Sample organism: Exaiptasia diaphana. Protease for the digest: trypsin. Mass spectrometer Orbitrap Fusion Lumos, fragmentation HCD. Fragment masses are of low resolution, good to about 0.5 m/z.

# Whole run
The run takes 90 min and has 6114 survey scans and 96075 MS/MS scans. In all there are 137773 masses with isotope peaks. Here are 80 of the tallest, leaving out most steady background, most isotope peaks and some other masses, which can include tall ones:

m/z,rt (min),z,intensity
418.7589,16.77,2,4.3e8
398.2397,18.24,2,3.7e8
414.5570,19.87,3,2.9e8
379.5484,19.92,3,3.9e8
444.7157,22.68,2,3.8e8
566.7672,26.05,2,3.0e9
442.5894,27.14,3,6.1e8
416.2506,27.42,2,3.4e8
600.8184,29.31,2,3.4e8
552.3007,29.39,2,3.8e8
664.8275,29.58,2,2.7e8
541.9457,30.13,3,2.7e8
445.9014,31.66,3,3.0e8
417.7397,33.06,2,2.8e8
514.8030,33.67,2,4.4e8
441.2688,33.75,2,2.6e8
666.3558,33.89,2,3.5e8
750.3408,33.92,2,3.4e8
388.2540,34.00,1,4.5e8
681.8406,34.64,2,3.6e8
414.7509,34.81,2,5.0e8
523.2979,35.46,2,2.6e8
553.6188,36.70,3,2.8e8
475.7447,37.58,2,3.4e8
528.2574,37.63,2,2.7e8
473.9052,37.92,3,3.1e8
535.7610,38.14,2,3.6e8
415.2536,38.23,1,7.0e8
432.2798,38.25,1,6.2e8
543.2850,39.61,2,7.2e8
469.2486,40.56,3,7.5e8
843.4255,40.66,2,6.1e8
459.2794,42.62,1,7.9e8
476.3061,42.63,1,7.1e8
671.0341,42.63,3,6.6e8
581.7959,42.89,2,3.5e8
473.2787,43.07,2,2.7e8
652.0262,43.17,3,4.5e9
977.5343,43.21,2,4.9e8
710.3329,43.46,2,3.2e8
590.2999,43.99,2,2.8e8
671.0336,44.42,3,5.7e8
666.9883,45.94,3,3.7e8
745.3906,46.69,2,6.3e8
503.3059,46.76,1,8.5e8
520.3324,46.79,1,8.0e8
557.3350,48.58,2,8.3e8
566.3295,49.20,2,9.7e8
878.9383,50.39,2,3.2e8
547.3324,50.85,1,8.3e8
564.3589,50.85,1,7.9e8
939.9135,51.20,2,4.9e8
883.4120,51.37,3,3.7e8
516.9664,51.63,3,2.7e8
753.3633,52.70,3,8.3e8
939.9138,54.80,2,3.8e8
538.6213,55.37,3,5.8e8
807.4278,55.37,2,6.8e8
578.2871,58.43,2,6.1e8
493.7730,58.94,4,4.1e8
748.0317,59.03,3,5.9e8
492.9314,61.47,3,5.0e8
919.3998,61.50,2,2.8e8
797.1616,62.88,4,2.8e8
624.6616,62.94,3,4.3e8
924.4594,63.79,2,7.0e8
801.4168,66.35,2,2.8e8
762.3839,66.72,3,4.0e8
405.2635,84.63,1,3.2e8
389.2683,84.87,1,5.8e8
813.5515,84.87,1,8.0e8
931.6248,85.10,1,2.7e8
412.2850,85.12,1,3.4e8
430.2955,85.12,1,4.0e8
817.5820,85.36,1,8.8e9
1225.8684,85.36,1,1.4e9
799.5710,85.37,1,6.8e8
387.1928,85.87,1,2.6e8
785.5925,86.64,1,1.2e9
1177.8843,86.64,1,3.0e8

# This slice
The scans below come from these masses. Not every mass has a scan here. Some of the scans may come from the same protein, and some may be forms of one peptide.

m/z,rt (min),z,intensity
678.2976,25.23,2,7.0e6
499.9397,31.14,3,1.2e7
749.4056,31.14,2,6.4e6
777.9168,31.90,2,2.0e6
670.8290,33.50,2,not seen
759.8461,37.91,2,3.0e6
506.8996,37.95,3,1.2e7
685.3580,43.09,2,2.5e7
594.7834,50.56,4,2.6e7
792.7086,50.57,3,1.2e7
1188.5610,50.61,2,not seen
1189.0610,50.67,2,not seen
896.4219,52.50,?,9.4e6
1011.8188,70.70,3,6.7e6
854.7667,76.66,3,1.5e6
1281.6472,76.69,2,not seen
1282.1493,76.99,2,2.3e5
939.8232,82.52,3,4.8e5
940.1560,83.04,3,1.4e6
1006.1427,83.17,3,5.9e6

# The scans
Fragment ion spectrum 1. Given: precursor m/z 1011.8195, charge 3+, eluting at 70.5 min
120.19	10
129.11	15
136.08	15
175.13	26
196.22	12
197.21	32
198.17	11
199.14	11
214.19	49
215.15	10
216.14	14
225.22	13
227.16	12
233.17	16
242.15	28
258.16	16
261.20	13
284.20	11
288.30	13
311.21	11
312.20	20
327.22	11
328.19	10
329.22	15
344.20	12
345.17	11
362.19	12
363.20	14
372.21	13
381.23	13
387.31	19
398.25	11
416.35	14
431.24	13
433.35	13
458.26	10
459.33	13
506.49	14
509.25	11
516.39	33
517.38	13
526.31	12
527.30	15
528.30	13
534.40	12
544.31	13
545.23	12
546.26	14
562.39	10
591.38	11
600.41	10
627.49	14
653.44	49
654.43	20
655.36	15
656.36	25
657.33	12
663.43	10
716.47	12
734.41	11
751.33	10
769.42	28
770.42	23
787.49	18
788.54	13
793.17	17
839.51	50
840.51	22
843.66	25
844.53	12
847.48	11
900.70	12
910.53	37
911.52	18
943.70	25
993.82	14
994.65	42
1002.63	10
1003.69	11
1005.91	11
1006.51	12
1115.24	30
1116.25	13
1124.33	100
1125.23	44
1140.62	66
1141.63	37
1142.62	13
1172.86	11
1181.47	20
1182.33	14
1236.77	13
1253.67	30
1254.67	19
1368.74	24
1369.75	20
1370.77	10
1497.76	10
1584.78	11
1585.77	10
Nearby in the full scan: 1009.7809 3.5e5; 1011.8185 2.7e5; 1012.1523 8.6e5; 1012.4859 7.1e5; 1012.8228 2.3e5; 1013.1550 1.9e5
Ions assigned:
136.08: Imm-Y
175.13: y1
214.19: a2
242.15: b2
288.30: y2
311.21: b3-H2O
312.20: b3-NH3
327.22: y5^2
329.22: b3
387.31: y3
398.25: b4-H2O
416.35: b4
506.49: y8^2
516.39: y4
517.38: y4 isotope
526.31: b5-H2O
527.30: b5-NH3
544.31: b5
627.49: y10^2
653.44: y5
654.43: y5 isotope
656.36: b6-NH3
657.33: b6-NH3 isotope
716.47: b13-H2O^2
787.49: b7
793.17: y13^2
839.51: y6
840.51: y6 isotope
843.66: y14^2
910.53: y7
911.52: y7 isotope
943.70: y16^2
1005.91: parent-H2O^3
1115.24: y19-H2O^2
1124.33: y19^2
1140.62: y9
1141.63: y9 isotope
1236.77: y21-H2O^2 or y10-NH3
1253.67: y10
1254.67: y10 isotope
1368.74: y11
1369.75: y11 isotope
1497.76: y12
1584.78: y13
1585.77: y13 isotope
Sequence: QLSSQENPYTSLTSEDIETAWHEVLR
Estimated confidence: secure

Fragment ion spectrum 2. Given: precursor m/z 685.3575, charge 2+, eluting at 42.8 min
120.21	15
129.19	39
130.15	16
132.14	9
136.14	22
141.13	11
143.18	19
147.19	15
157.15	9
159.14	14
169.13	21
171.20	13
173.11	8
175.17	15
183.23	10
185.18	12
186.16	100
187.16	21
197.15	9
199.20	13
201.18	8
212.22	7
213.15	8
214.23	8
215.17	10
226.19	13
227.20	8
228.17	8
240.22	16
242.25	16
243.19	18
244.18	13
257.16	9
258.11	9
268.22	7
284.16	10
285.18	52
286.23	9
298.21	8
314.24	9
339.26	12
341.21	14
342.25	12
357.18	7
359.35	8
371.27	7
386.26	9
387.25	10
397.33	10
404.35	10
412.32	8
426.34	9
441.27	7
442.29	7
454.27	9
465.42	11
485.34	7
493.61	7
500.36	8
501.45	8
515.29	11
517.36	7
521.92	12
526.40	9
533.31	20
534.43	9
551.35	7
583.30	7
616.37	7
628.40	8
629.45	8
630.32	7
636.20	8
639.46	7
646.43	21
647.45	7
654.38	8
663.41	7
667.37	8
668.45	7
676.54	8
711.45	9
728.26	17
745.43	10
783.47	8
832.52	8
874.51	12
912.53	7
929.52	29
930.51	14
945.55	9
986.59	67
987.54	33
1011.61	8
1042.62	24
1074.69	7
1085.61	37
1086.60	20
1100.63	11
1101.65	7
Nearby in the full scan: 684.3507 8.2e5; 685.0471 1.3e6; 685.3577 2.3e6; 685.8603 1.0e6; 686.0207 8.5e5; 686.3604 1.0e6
Ions assigned:
129.19: y1-H2O
147.19: y1
159.14: Imm-W
169.13: b2-NH3
186.16: b2
257.16: a3
268.22: b3-NH3
285.18: b3
386.26: y3-H2O
387.25: y3-NH3
404.35: y3
441.27: b5
465.42: y7^2
515.29: y4-H2O
533.31: y4
534.43: y4 isotope
628.40: y5-H2O
646.43: y5
647.45: y5 isotope
676.54: parent-H2O^2
832.52: y6
912.53: y7-NH3
929.52: y7
930.51: y7 isotope
986.59: y8
987.54: y8 isotope
1085.61: y9
1086.60: y9 isotope
Sequence: ANVVGPWIEQEK
Estimated confidence: secure

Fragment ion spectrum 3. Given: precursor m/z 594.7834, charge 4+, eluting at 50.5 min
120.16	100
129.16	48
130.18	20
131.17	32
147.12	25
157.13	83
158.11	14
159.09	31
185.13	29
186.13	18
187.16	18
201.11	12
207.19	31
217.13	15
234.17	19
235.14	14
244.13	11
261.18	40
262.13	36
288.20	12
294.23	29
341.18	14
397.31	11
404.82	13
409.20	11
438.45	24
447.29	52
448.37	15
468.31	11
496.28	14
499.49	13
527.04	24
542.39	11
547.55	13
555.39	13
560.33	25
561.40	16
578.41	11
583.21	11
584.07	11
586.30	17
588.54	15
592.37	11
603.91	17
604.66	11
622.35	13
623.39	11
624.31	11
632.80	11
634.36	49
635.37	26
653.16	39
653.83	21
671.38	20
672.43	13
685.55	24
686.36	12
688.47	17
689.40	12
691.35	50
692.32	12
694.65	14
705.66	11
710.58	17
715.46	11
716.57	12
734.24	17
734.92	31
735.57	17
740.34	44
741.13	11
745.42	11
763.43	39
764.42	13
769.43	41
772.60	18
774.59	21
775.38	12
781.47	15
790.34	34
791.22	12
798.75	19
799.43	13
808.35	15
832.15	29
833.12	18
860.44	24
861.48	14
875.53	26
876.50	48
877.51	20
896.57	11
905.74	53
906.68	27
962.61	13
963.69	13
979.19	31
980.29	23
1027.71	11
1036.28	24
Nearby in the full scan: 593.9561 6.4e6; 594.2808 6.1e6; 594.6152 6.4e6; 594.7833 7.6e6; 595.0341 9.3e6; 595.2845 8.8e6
Ions assigned:
120.16: Imm-F
129.16: y1-H2O
131.17: a2
147.12: y1
159.09: b2
288.20: b3-H2O
294.23: y2
588.54: y10^2
634.36: y5
635.37: y5 isotope
653.16: y11^2 or y16^3
691.35: y17^3
710.58: y12^2
740.34: y18^3
745.42: y6-H2O
763.43: y6
764.42: y6 isotope
769.43: y19^3
774.59: y13^2
832.15: y14^2
876.50: y7
877.51: y7 isotope
905.74: y15^2
979.19: y16^2
1036.28: y17^2
Sequence: ASFNFFDKDENGKLEPNEFK
Estimated confidence: secure

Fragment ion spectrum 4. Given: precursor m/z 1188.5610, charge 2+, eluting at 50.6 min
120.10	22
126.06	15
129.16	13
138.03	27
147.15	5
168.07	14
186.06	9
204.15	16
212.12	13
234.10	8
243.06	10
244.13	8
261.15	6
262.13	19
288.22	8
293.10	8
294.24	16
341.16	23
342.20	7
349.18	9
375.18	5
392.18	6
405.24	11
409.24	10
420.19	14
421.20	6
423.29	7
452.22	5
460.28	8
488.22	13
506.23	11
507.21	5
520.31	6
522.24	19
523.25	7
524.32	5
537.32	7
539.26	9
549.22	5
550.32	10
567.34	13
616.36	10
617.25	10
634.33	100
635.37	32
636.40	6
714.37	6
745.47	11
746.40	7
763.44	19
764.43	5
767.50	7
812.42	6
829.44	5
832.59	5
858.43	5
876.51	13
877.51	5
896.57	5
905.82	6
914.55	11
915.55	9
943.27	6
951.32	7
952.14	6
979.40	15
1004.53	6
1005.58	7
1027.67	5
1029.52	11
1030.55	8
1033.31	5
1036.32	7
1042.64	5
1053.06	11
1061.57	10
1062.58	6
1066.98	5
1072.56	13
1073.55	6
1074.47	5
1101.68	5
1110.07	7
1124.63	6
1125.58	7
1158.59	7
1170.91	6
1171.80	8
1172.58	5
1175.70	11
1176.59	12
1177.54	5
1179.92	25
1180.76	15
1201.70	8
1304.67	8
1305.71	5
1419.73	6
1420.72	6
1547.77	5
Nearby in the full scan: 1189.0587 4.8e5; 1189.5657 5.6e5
Same neutral mass as scan 3, at another charge and at about the same time. The peaks in common include that scan's y1, y2, y5, y6 and y7.
Ions assigned:
120.10: Imm-F
129.16: y1-H2O
147.15: y1
288.22: b3-H2O
294.24: y2
392.18: a4
405.24: y3-H2O
420.19: b4
423.29: y3
520.31: y4-NH3
537.32: y4
539.26: a5
549.22: b5-H2O
550.32: b5-NH3
567.34: b5
616.36: y5-H2O
634.33: y5
635.37: y5 isotope
714.37: b6
745.47: y6-H2O
763.44: y6
764.43: y6 isotope
812.42: b7-NH3
829.44: b7
858.43: y7-H2O
876.51: y7
877.51: y7 isotope
1004.53: y8
1061.57: y9
1062.58: y9 isotope
1072.56: b9
1073.55: b9 isotope
1158.59: y10-NH3
1175.70: y10
1179.92: parent-H2O^2
1201.70: b10
1304.67: y11
1305.71: y11 isotope
1419.73: y12
1420.72: y12 isotope
1547.77: y13
Sequence: ASFNFFDKDENGKLEPNEFK
Estimated confidence: secure

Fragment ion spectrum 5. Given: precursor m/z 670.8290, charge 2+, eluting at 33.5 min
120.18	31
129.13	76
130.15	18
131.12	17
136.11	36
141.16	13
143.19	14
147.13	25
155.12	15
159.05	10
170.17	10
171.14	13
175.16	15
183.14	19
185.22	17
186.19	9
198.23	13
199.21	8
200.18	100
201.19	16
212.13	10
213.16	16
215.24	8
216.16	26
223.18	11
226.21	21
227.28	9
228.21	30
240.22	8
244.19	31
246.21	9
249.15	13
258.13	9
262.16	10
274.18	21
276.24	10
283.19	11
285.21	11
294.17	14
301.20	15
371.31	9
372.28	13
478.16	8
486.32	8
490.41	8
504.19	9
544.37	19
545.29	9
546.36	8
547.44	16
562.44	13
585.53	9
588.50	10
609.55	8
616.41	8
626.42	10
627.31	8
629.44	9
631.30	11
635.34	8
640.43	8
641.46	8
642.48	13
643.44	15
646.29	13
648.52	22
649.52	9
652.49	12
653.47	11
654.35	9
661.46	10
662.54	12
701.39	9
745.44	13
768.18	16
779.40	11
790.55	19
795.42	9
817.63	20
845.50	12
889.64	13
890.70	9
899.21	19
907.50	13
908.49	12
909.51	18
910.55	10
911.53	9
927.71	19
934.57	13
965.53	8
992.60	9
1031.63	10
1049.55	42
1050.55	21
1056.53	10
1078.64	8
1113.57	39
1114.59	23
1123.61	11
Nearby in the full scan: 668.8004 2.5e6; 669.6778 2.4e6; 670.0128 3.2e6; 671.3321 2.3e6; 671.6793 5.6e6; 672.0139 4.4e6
Ions assigned:
120.18: Imm-F
129.13: y1-H2O
147.13: y1
200.18: a2
228.21: b2
276.24: y2
285.21: b3
371.31: y3-H2O
372.28: y3-NH3
490.41: y4
546.36: b5
547.44: y5
648.52: y6
649.52: y6 isotope
795.42: y7
909.51: y8
910.55: y8 isotope
1056.53: y9
1113.57: y10
1114.59: y10 isotope
Sequence: NIGFNM[+15.9949]TGTLEK
Estimated confidence: secure

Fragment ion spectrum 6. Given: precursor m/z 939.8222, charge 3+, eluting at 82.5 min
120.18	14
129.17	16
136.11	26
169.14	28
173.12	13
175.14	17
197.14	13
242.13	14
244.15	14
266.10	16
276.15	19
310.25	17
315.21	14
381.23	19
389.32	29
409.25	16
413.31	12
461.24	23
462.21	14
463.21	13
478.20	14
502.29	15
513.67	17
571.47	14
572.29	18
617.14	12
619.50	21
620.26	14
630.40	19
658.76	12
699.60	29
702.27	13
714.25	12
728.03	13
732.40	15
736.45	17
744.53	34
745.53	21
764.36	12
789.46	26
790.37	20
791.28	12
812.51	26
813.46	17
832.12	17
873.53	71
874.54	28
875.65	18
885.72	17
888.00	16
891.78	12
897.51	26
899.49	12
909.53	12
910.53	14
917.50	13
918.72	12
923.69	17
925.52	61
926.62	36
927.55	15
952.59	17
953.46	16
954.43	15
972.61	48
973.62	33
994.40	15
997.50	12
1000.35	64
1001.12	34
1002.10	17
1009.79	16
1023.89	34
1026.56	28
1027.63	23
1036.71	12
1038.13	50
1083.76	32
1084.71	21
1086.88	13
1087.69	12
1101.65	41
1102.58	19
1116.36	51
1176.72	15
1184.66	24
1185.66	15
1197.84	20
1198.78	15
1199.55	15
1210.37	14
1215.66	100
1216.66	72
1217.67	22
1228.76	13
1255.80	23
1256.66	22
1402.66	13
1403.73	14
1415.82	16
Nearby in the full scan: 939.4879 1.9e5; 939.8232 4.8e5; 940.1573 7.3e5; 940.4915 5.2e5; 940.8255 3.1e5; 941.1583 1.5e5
Ions assigned:
175.14: y1
276.15: y2
389.32: y3
502.29: y4
630.40: y5
736.45: b13-H2O^2
744.53: y6
812.51: b6
813.46: b6 isotope
873.53: y7
874.54: y7 isotope
923.69: b16^2
925.52: b7
926.62: b7 isotope
972.61: y8
973.62: y8 isotope
1026.56: b8
1027.63: b8 isotope
1083.76: b9
1084.71: b9 isotope
1101.65: y9
1102.58: y9 isotope
1184.66: b10
1185.66: b10 isotope
1215.66: y10
1216.66: y10 isotope
1255.80: b11
1256.66: b11 isotope
1415.82: y12
Sequence: VRWEQLLTGTAM[+15.9949]SINEVENQILTR
Estimated confidence: secure

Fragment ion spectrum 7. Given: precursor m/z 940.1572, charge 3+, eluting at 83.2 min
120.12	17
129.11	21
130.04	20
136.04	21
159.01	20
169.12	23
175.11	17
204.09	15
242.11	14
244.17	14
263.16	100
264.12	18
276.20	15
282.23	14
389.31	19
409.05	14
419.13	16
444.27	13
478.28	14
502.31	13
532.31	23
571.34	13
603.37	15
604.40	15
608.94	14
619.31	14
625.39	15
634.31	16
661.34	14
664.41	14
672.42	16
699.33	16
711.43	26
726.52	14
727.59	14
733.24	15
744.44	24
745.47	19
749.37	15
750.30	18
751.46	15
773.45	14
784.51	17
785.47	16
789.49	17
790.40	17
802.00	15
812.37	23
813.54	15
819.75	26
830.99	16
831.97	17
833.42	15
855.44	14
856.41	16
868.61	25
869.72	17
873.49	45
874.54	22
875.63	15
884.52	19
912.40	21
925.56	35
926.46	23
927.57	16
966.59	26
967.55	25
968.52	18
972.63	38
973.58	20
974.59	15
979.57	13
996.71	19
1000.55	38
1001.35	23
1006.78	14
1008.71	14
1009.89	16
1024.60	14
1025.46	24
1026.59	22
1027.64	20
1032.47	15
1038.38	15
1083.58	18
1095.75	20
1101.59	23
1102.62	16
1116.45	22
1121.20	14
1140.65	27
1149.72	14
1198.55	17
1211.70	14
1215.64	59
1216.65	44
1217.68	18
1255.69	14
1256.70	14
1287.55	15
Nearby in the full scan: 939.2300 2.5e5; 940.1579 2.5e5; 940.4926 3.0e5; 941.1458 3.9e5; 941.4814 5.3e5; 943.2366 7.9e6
Ions assigned:
159.01: Imm-W
175.11: y1
276.20: y2
389.31: y3
502.31: y4
571.34: b4
699.33: b5
744.44: y6
802.00: b14^2
812.37: b6
813.54: b6 isotope
855.44: y7-H2O
873.49: y7
874.54: y7 isotope
925.56: b7
926.46: b7 isotope
972.63: y8
973.58: y8 isotope
1083.58: b9
1101.59: y9
1102.62: y9 isotope
1215.64: y10
1216.65: y10 isotope
1255.69: b11
Sequence: VRWEQLLTGTAM[+15.9949]SINEVENQILTR selected as M+1
Estimated confidence: secure

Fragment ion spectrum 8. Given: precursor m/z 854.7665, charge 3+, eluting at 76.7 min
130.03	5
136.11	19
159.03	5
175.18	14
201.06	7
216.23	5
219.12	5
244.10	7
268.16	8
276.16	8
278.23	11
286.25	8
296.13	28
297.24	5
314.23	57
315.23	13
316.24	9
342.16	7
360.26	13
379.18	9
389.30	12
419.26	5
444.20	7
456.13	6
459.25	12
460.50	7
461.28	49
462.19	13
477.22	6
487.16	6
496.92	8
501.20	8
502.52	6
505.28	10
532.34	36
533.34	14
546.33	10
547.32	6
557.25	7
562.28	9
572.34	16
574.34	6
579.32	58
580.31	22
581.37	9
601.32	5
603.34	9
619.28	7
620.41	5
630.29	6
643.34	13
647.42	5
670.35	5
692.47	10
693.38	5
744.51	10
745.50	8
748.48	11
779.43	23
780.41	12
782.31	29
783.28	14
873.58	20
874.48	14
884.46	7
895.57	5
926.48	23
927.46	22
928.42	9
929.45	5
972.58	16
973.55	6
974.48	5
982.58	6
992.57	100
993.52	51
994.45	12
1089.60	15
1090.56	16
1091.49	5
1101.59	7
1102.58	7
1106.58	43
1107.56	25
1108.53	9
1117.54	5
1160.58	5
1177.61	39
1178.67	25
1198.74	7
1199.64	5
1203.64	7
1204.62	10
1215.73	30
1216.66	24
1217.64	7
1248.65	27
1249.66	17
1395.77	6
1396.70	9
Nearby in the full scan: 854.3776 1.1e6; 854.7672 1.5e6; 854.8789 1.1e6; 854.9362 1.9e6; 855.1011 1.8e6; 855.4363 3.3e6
Relative to scan 6, this peptide measures about 255.17 Da lighter. Shared peaks include scan 6's y3, y4, y5, y6, y7, y8, y9 and y10. Shifted by that mass: that scan's b6 to 557.25 (b4 here), b7 to 670.35 (b5 here).
Ions assigned:
175.18: y1
276.16: y2
389.30: y3
444.20: b3
502.52: y4
557.25: b4
630.29: y5
670.35: b5
744.51: y6
782.31: y13^2
873.58: y7
874.48: y7 isotope
972.58: y8
973.55: y8 isotope
982.58: b9-H2O
1101.59: y9
1198.74: y10-NH3
1199.64: y10-NH3 isotope
1215.73: y10
1216.66: y10 isotope
Sequence: WEQLLTGTAM[+15.9949]SINEVENQILTR
Estimated confidence: probable

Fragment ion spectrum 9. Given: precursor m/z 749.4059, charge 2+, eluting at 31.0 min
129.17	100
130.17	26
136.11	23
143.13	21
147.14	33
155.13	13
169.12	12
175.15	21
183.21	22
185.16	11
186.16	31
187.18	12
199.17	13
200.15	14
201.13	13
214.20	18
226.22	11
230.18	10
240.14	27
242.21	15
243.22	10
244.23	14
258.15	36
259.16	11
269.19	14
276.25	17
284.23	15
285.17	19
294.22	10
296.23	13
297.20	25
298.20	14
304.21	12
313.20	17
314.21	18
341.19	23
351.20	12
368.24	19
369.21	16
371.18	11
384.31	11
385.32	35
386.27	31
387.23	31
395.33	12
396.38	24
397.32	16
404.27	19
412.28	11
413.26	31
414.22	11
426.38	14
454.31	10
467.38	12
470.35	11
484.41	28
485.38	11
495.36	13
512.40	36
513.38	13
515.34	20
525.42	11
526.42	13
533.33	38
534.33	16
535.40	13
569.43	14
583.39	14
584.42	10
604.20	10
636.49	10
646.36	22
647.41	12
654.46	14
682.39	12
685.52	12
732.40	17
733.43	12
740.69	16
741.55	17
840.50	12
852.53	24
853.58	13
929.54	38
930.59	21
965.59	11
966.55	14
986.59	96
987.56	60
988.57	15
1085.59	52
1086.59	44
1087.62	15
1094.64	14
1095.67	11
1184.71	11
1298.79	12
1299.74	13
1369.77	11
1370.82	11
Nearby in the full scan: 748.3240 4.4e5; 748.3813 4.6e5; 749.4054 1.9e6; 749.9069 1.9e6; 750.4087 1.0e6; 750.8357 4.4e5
Compared with scan 2, this peptide measures about 128.10 Da heavier. Shared peaks include that scan's y1, y3, y4, y5, y7, y8 and y9. Shifted by that mass: scan 2's b2 to 314.21 (b3 here), b3 to 413.26 (b4 here), b5 to 569.43 (b6 here).
Ions assigned:
129.17: y1-H2O
147.14: y1
183.21: b2-NH3
200.15: b2
258.15: y2-H2O
276.25: y2
296.23: b3-H2O
297.20: b3-NH3
314.21: b3
385.32: a4
395.33: b4-H2O
404.27: y3
413.26: b4
414.22: b4 isotope
484.41: a5
495.36: b5-NH3
512.40: b5
513.38: b5 isotope
515.34: y4-H2O
533.33: y4
534.33: y4 isotope
569.43: b6
646.36: y5
647.41: y5 isotope
685.52: y12^2
740.69: parent-H2O^2
852.53: b8
853.58: b8 isotope
929.54: y7
930.59: y7 isotope
965.59: b9
986.59: y8
987.56: y8 isotope
1085.59: y9
1086.59: y9 isotope
1094.64: b10
1095.67: b10 isotope
1184.71: y10
1298.79: y11
1299.74: y11 isotope
1369.77: y12
1370.82: y12 isotope
Sequence: KANVVGPWIEQEK
Estimated confidence: secure

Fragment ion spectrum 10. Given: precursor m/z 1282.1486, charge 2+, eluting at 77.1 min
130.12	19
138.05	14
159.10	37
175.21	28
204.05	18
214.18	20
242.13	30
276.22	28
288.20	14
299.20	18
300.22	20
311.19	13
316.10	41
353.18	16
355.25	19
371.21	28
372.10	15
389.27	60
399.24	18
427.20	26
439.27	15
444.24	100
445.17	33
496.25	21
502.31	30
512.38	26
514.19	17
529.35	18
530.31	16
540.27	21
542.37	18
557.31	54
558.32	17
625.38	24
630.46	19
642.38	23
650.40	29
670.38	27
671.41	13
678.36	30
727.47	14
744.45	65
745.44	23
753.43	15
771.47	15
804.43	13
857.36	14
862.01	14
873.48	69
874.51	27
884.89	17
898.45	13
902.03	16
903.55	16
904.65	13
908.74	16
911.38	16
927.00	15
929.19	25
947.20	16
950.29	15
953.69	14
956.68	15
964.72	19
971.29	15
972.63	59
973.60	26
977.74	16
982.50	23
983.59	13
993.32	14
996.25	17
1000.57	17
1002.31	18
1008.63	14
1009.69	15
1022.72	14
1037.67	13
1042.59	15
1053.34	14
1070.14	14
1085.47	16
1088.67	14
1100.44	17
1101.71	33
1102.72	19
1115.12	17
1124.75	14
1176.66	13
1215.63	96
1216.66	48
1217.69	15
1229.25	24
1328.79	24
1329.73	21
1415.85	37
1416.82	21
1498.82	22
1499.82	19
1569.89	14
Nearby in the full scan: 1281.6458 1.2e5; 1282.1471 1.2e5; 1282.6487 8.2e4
Ions assigned:
175.21: y1
276.22: y2
288.20: a2
316.10: b2
389.27: y3
427.20: b3-NH3
444.24: b3
445.17: b3 isotope
502.31: y4
529.35: a4
540.27: b4-NH3
557.31: b4
558.32: b4 isotope
630.46: y5
642.38: a5
670.38: b5
671.41: b5 isotope
727.47: y6-NH3
744.45: y6
745.44: y6 isotope
753.43: b6-H2O
771.47: b6
873.48: y7
874.51: y7 isotope
947.20: y17^2
972.63: y8
973.60: y8 isotope
982.50: b9-H2O
1000.57: b9
1101.71: y9
1102.72: y9 isotope
1215.63: y10
1216.66: y10 isotope
1328.79: y11
1329.73: y11 isotope
1415.85: y12
1416.82: y12 isotope
Sequence: WEQLLTGTAM[+15.9949]SINEVENQILTR selected as M+1
Estimated confidence: secure

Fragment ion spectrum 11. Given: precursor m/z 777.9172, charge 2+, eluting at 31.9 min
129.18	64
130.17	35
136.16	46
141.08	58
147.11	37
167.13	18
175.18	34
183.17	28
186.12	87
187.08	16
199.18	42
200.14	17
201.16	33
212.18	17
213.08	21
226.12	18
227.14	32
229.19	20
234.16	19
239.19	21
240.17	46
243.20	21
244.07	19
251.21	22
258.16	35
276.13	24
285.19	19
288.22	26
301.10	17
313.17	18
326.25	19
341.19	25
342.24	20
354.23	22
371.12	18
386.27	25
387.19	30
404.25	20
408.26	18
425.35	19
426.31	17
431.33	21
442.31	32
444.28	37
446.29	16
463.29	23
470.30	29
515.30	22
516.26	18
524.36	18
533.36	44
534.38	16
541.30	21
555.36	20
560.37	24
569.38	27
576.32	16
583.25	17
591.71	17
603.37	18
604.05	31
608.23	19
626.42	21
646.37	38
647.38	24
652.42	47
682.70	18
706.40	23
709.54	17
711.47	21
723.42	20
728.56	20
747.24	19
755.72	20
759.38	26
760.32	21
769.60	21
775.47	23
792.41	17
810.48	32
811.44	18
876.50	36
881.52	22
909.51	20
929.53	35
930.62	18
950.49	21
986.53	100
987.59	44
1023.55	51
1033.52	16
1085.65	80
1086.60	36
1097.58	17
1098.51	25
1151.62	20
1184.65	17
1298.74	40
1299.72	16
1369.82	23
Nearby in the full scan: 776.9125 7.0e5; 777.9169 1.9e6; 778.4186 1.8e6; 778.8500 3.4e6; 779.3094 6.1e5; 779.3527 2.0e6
Compared with scan 9, the neutral mass is about 57.02 Da heavier. The peaks in common include that scan's y4, y5, y7, y8, y9, y10, y11 and y12. Moved by the same mass: scan 9's b3 to 371.12, b4 to 470.30, b5 to 569.38, b6 to 626.42, b8 to 909.51.
Ions assigned:
129.18: y1-H2O
147.11: y1
186.12: b1
229.19: a2
239.19: b2-H2O
240.17: b2-NH3
276.13: y2
354.23: b3-NH3
371.12: b3
386.27: y3-H2O
404.25: y3
442.31: a4
470.30: b4
515.30: y4-H2O
533.36: y4
534.38: y4 isotope
541.30: a5
569.38: b5
626.42: b6
646.37: y5
706.40: b7-NH3
723.42: b7
881.52: a8
909.51: b8
929.53: y7
930.62: y7 isotope
986.53: y8
987.59: y8 isotope
1085.65: y9
1086.60: y9 isotope
1151.62: b10
1184.65: y10
1298.74: y11
1299.72: y11 isotope
1369.82: y12
Sequence: [+57.0215]-KANVVGPWIEQEK
Estimated confidence: favoured

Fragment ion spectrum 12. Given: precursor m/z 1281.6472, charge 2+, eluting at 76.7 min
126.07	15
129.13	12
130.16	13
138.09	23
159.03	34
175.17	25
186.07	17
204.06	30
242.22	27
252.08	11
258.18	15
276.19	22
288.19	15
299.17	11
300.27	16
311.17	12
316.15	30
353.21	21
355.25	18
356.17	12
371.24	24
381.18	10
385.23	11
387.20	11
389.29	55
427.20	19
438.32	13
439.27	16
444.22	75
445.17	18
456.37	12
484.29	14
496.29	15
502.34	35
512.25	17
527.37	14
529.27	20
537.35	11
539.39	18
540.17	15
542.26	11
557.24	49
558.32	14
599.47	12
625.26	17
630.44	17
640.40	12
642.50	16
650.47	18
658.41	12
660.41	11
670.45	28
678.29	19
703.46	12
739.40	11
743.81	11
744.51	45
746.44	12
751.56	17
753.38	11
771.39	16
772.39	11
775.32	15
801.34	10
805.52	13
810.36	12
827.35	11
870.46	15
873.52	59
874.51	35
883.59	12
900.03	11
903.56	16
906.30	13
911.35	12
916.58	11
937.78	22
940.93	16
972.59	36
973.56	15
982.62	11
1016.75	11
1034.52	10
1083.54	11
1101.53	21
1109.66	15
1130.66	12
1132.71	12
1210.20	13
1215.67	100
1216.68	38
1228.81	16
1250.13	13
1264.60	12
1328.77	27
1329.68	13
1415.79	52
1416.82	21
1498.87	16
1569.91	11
Same neutral mass as scan 8, in a different charge state and at about the same time. Recurring here: that scan's y3, y4, y5, y6, y7, y8, y9 and y10.
Ions assigned:
175.17: y1
258.18: y2-H2O
276.19: y2
288.19: a2
316.15: b2
371.24: y3-H2O
389.29: y3
427.20: b3-NH3
444.22: b3
445.17: b3 isotope
502.34: y4
529.27: a4
539.39: b4-H2O
557.24: b4
558.32: b4 isotope
630.44: y5
670.45: b5
744.51: y6
753.38: b6-H2O
771.39: b6
810.36: b7-H2O
873.52: y7
874.51: y7 isotope
972.59: y8
973.56: y8 isotope
982.62: b9-H2O
1101.53: y9
1215.67: y10
1216.68: y10 isotope
1328.77: y11
1415.79: y12
1416.82: y12 isotope
Sequence: WEQLLTGTAM[+15.9949]SINEVENQILTR
Estimated confidence: secure

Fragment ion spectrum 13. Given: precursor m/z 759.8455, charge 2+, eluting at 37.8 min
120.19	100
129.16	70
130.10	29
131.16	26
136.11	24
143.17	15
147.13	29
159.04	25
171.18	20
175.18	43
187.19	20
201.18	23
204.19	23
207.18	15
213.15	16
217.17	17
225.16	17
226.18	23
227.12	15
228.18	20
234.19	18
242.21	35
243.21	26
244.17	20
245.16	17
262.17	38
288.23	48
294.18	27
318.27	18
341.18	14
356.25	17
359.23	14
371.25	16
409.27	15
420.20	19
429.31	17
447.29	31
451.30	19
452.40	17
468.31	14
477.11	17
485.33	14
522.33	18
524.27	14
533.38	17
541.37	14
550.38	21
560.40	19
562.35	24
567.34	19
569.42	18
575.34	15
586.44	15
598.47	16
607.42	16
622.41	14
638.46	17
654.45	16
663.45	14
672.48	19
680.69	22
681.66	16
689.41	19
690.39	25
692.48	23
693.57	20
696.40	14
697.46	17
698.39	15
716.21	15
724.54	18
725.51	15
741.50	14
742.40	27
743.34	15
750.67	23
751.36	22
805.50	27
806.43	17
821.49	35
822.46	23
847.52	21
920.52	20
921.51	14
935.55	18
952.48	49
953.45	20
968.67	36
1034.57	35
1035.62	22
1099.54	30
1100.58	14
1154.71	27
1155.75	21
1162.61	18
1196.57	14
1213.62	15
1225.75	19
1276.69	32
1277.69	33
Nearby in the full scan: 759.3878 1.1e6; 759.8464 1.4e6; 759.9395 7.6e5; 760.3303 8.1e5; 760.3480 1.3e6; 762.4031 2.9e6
Against scan 3, the neutral mass is about 857.43 Da lighter. Shared peaks include that scan's b2 and y1. Shifted by that mass, divided by the ion's charge: scan 3's y17^2 to 607.42 (y10^2 here).
Ions assigned:
120.19: Imm-F
129.16: y1-H2O
147.13: y1
159.04: b2
187.19: y2-NH3
204.19: y2
288.23: b3-H2O
318.27: y3
420.20: b4
447.29: y4
550.38: y9^2 or b5-NH3
562.35: y5
567.34: b5
607.42: y10^2
690.39: y6
696.40: b6-H2O
724.54: y12^2
805.50: y7
806.43: y7 isotope
952.48: y8
953.45: y8 isotope
1099.54: y9
1100.58: y9 isotope
1196.57: y10-NH3
1213.62: y10
Sequence: ASFNFFDKDENGK
Estimated confidence: secure

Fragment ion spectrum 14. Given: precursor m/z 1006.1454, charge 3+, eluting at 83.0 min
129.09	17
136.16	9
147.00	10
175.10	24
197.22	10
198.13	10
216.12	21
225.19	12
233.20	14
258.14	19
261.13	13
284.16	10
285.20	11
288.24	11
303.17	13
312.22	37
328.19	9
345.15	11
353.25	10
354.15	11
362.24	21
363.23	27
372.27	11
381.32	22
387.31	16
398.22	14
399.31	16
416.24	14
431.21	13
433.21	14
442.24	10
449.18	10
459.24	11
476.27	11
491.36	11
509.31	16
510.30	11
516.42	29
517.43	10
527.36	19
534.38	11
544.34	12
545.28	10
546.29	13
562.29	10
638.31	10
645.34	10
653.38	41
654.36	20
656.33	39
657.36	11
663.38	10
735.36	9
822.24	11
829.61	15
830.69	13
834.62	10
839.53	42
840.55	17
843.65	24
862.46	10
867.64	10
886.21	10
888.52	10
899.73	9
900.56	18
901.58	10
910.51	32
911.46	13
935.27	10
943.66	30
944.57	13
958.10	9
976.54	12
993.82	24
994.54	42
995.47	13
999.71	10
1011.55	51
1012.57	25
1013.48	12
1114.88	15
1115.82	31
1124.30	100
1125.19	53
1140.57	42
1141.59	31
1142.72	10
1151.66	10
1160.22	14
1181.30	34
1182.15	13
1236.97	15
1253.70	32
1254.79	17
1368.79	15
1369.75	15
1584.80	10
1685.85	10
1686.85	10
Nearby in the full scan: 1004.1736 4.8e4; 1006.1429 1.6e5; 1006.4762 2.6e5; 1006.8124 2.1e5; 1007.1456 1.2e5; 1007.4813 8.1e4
Compared with scan 1, the neutral mass is about 17.02 Da lighter. The peaks in common include that scan's y7, y9, y10, y11, y13, y14^2, y16^2 and y19^2. Shifted by that mass: scan 1's b2 to 225.19, b3 to 312.22, b4 to 399.31, b5 to 527.36.
Ions assigned:
136.16: Imm-Y
175.10: y1
197.22: a2
225.19: b2
284.16: a3
288.24: y2
312.22: b3
387.31: y3
399.31: b4
516.42: y4
517.43: y4 isotope
527.36: b5
638.31: b6-H2O
653.38: y5
654.36: y5 isotope
656.33: b6
657.36: b6 isotope
839.53: y6
840.55: y6 isotope
843.65: y14^2
910.51: y7
911.46: y7 isotope
943.66: y16^2
1011.55: y8
1012.57: y8 isotope
1124.30: y19^2
1140.57: y9
1141.59: y9 isotope
1181.30: y20^2
1253.70: y10
1254.79: y10 isotope
1368.79: y11
1369.75: y11 isotope
1584.80: y13
1685.85: y14
1686.85: y14 isotope
Sequence: [-17.0265]-QLSSQENPYTSLTSEDIETAWHEVLR
Estimated confidence: secure

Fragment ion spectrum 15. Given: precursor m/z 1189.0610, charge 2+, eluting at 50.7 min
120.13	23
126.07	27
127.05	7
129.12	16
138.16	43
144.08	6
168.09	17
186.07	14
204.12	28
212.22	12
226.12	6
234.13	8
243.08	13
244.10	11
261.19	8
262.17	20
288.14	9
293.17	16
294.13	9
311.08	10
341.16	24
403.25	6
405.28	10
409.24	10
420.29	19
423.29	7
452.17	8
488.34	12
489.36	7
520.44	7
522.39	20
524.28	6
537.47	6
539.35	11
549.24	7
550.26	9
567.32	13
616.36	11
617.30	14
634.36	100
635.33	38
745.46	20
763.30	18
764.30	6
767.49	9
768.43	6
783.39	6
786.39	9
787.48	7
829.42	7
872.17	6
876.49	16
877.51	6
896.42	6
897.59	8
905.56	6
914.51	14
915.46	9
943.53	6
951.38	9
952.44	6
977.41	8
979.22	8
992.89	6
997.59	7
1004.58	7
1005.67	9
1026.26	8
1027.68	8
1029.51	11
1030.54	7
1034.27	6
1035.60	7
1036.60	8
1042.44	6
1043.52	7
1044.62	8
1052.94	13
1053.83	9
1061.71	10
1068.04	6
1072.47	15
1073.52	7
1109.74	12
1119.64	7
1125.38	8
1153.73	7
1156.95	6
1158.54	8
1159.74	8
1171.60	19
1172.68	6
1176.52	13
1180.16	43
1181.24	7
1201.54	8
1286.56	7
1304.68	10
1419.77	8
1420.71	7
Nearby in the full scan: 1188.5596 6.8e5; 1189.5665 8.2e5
Ions assigned:
120.13: Imm-F
129.12: y1-H2O
288.14: b3-H2O
403.25: b4-NH3
405.28: y3-H2O
420.29: b4
423.29: y3
539.35: a5
549.24: b5-H2O
550.26: b5-NH3
567.32: b5
616.36: y5-H2O
617.30: y5-NH3
634.36: y5
635.33: y5 isotope
745.46: y6-H2O
763.30: y6
764.30: y6 isotope
829.42: b7
876.49: y7
877.51: y7 isotope
905.56: y15^2
979.22: y16^2
1004.58: y8
1043.52: y9-H2O
1044.62: y9-NH3 or a9
1061.71: y9
1072.47: b9
1073.52: b9 isotope
1109.74: y18^2
1158.54: y10-NH3
1201.54: b10
1304.68: y11
1419.77: y12
1420.71: y12 isotope
Sequence: ASFNFFDKDENGKLEPNEFK selected as M+1
Estimated confidence: secure

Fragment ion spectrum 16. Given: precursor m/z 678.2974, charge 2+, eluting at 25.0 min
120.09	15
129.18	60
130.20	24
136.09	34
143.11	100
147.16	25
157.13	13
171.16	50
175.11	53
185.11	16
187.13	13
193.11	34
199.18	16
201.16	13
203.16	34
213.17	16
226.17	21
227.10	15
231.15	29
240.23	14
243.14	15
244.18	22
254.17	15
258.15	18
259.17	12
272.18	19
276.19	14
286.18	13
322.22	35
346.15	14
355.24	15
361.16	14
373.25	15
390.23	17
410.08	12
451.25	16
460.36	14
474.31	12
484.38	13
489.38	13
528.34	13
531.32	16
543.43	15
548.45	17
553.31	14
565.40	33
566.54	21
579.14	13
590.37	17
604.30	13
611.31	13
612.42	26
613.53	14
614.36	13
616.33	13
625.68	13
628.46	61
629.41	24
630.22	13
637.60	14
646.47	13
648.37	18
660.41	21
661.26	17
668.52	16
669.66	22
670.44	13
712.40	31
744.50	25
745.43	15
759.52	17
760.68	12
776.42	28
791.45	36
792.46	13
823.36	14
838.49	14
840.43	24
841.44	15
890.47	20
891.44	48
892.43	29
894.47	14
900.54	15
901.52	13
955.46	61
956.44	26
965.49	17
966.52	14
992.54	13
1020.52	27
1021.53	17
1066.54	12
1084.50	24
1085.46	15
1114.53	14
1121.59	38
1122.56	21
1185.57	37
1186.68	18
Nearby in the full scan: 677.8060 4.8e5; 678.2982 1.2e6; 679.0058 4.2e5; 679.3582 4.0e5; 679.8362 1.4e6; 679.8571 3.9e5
Ions assigned:
120.09: Imm-F
143.11: a2
157.13: y1-H2O
171.16: b2
175.11: y1
244.18: a3
254.17: b3-H2O
272.18: b3
322.22: y2
373.25: a4
451.25: y3
565.40: y4
712.40: y5
791.45: b7
792.46: b7 isotope
823.36: y6-NH3
840.43: y6
841.44: y6 isotope
955.46: y7
956.44: y7 isotope
1084.50: y8
1085.46: y8 isotope
1185.57: y9
1186.68: y9 isotope
Sequence: GITEDQM[+15.9949]NEFR
Estimated confidence: secure

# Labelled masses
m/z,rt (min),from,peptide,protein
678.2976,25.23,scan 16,GITEDQM[+15.9949]NEFR,Uncharacterized protein (A0A913WUE9)
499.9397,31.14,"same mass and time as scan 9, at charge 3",KANVVGPWIEQEK,Uncharacterized protein (A0A913WUE9)
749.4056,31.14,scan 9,KANVVGPWIEQEK,Uncharacterized protein (A0A913WUE9)
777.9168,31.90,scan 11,[+57.0215]-KANVVGPWIEQEK (uncertain),"Uncharacterized protein (A0A913WUE9), if the peptide is right"
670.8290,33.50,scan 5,NIGFNM[+15.9949]TGTLEK,Uncharacterized protein (A0A913WUE9)
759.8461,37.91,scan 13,ASFNFFDKDENGK,Uncharacterized protein (A0A913WUE9)
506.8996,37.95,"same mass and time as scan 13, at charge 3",ASFNFFDKDENGK,Uncharacterized protein (A0A913WUE9)
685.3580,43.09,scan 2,ANVVGPWIEQEK,Uncharacterized protein (A0A913WUE9)
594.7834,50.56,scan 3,ASFNFFDKDENGKLEPNEFK,Uncharacterized protein (A0A913WUE9)
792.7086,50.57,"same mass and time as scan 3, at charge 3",ASFNFFDKDENGKLEPNEFK,Uncharacterized protein (A0A913WUE9)
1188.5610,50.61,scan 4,ASFNFFDKDENGKLEPNEFK,Uncharacterized protein (A0A913WUE9)
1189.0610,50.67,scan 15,ASFNFFDKDENGKLEPNEFK selected as M+1,Uncharacterized protein (A0A913WUE9)
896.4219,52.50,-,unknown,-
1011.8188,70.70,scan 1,QLSSQENPYTSLTSEDIETAWHEVLR,Uncharacterized protein (A0A913WUE9)
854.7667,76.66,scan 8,WEQLLTGTAM[+15.9949]SINEVENQILTR,Uncharacterized protein (A0A913WUE9)
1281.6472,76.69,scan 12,WEQLLTGTAM[+15.9949]SINEVENQILTR,Uncharacterized protein (A0A913WUE9)
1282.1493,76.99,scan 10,WEQLLTGTAM[+15.9949]SINEVENQILTR selected as M+1,Uncharacterized protein (A0A913WUE9)
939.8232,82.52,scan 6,VRWEQLLTGTAM[+15.9949]SINEVENQILTR,Uncharacterized protein (A0A913WUE9)
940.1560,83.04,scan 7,VRWEQLLTGTAM[+15.9949]SINEVENQILTR selected as M+1,Uncharacterized protein (A0A913WUE9)
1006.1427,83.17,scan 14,[-17.0265]-QLSSQENPYTSLTSEDIETAWHEVLR,Uncharacterized protein (A0A913WUE9)

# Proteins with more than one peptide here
- Scans 1, 2, 3, 4, 5, 6, 7, 8, 9, 10, 12, 13, 14, 15 and 16: 9 peptides of Uncharacterized protein (A0A913WUE9). These scans cover residues 573-598, 627-639, 644-655, 704-727 and 731-761 of its 881 residues. Scan 11 may belong here too.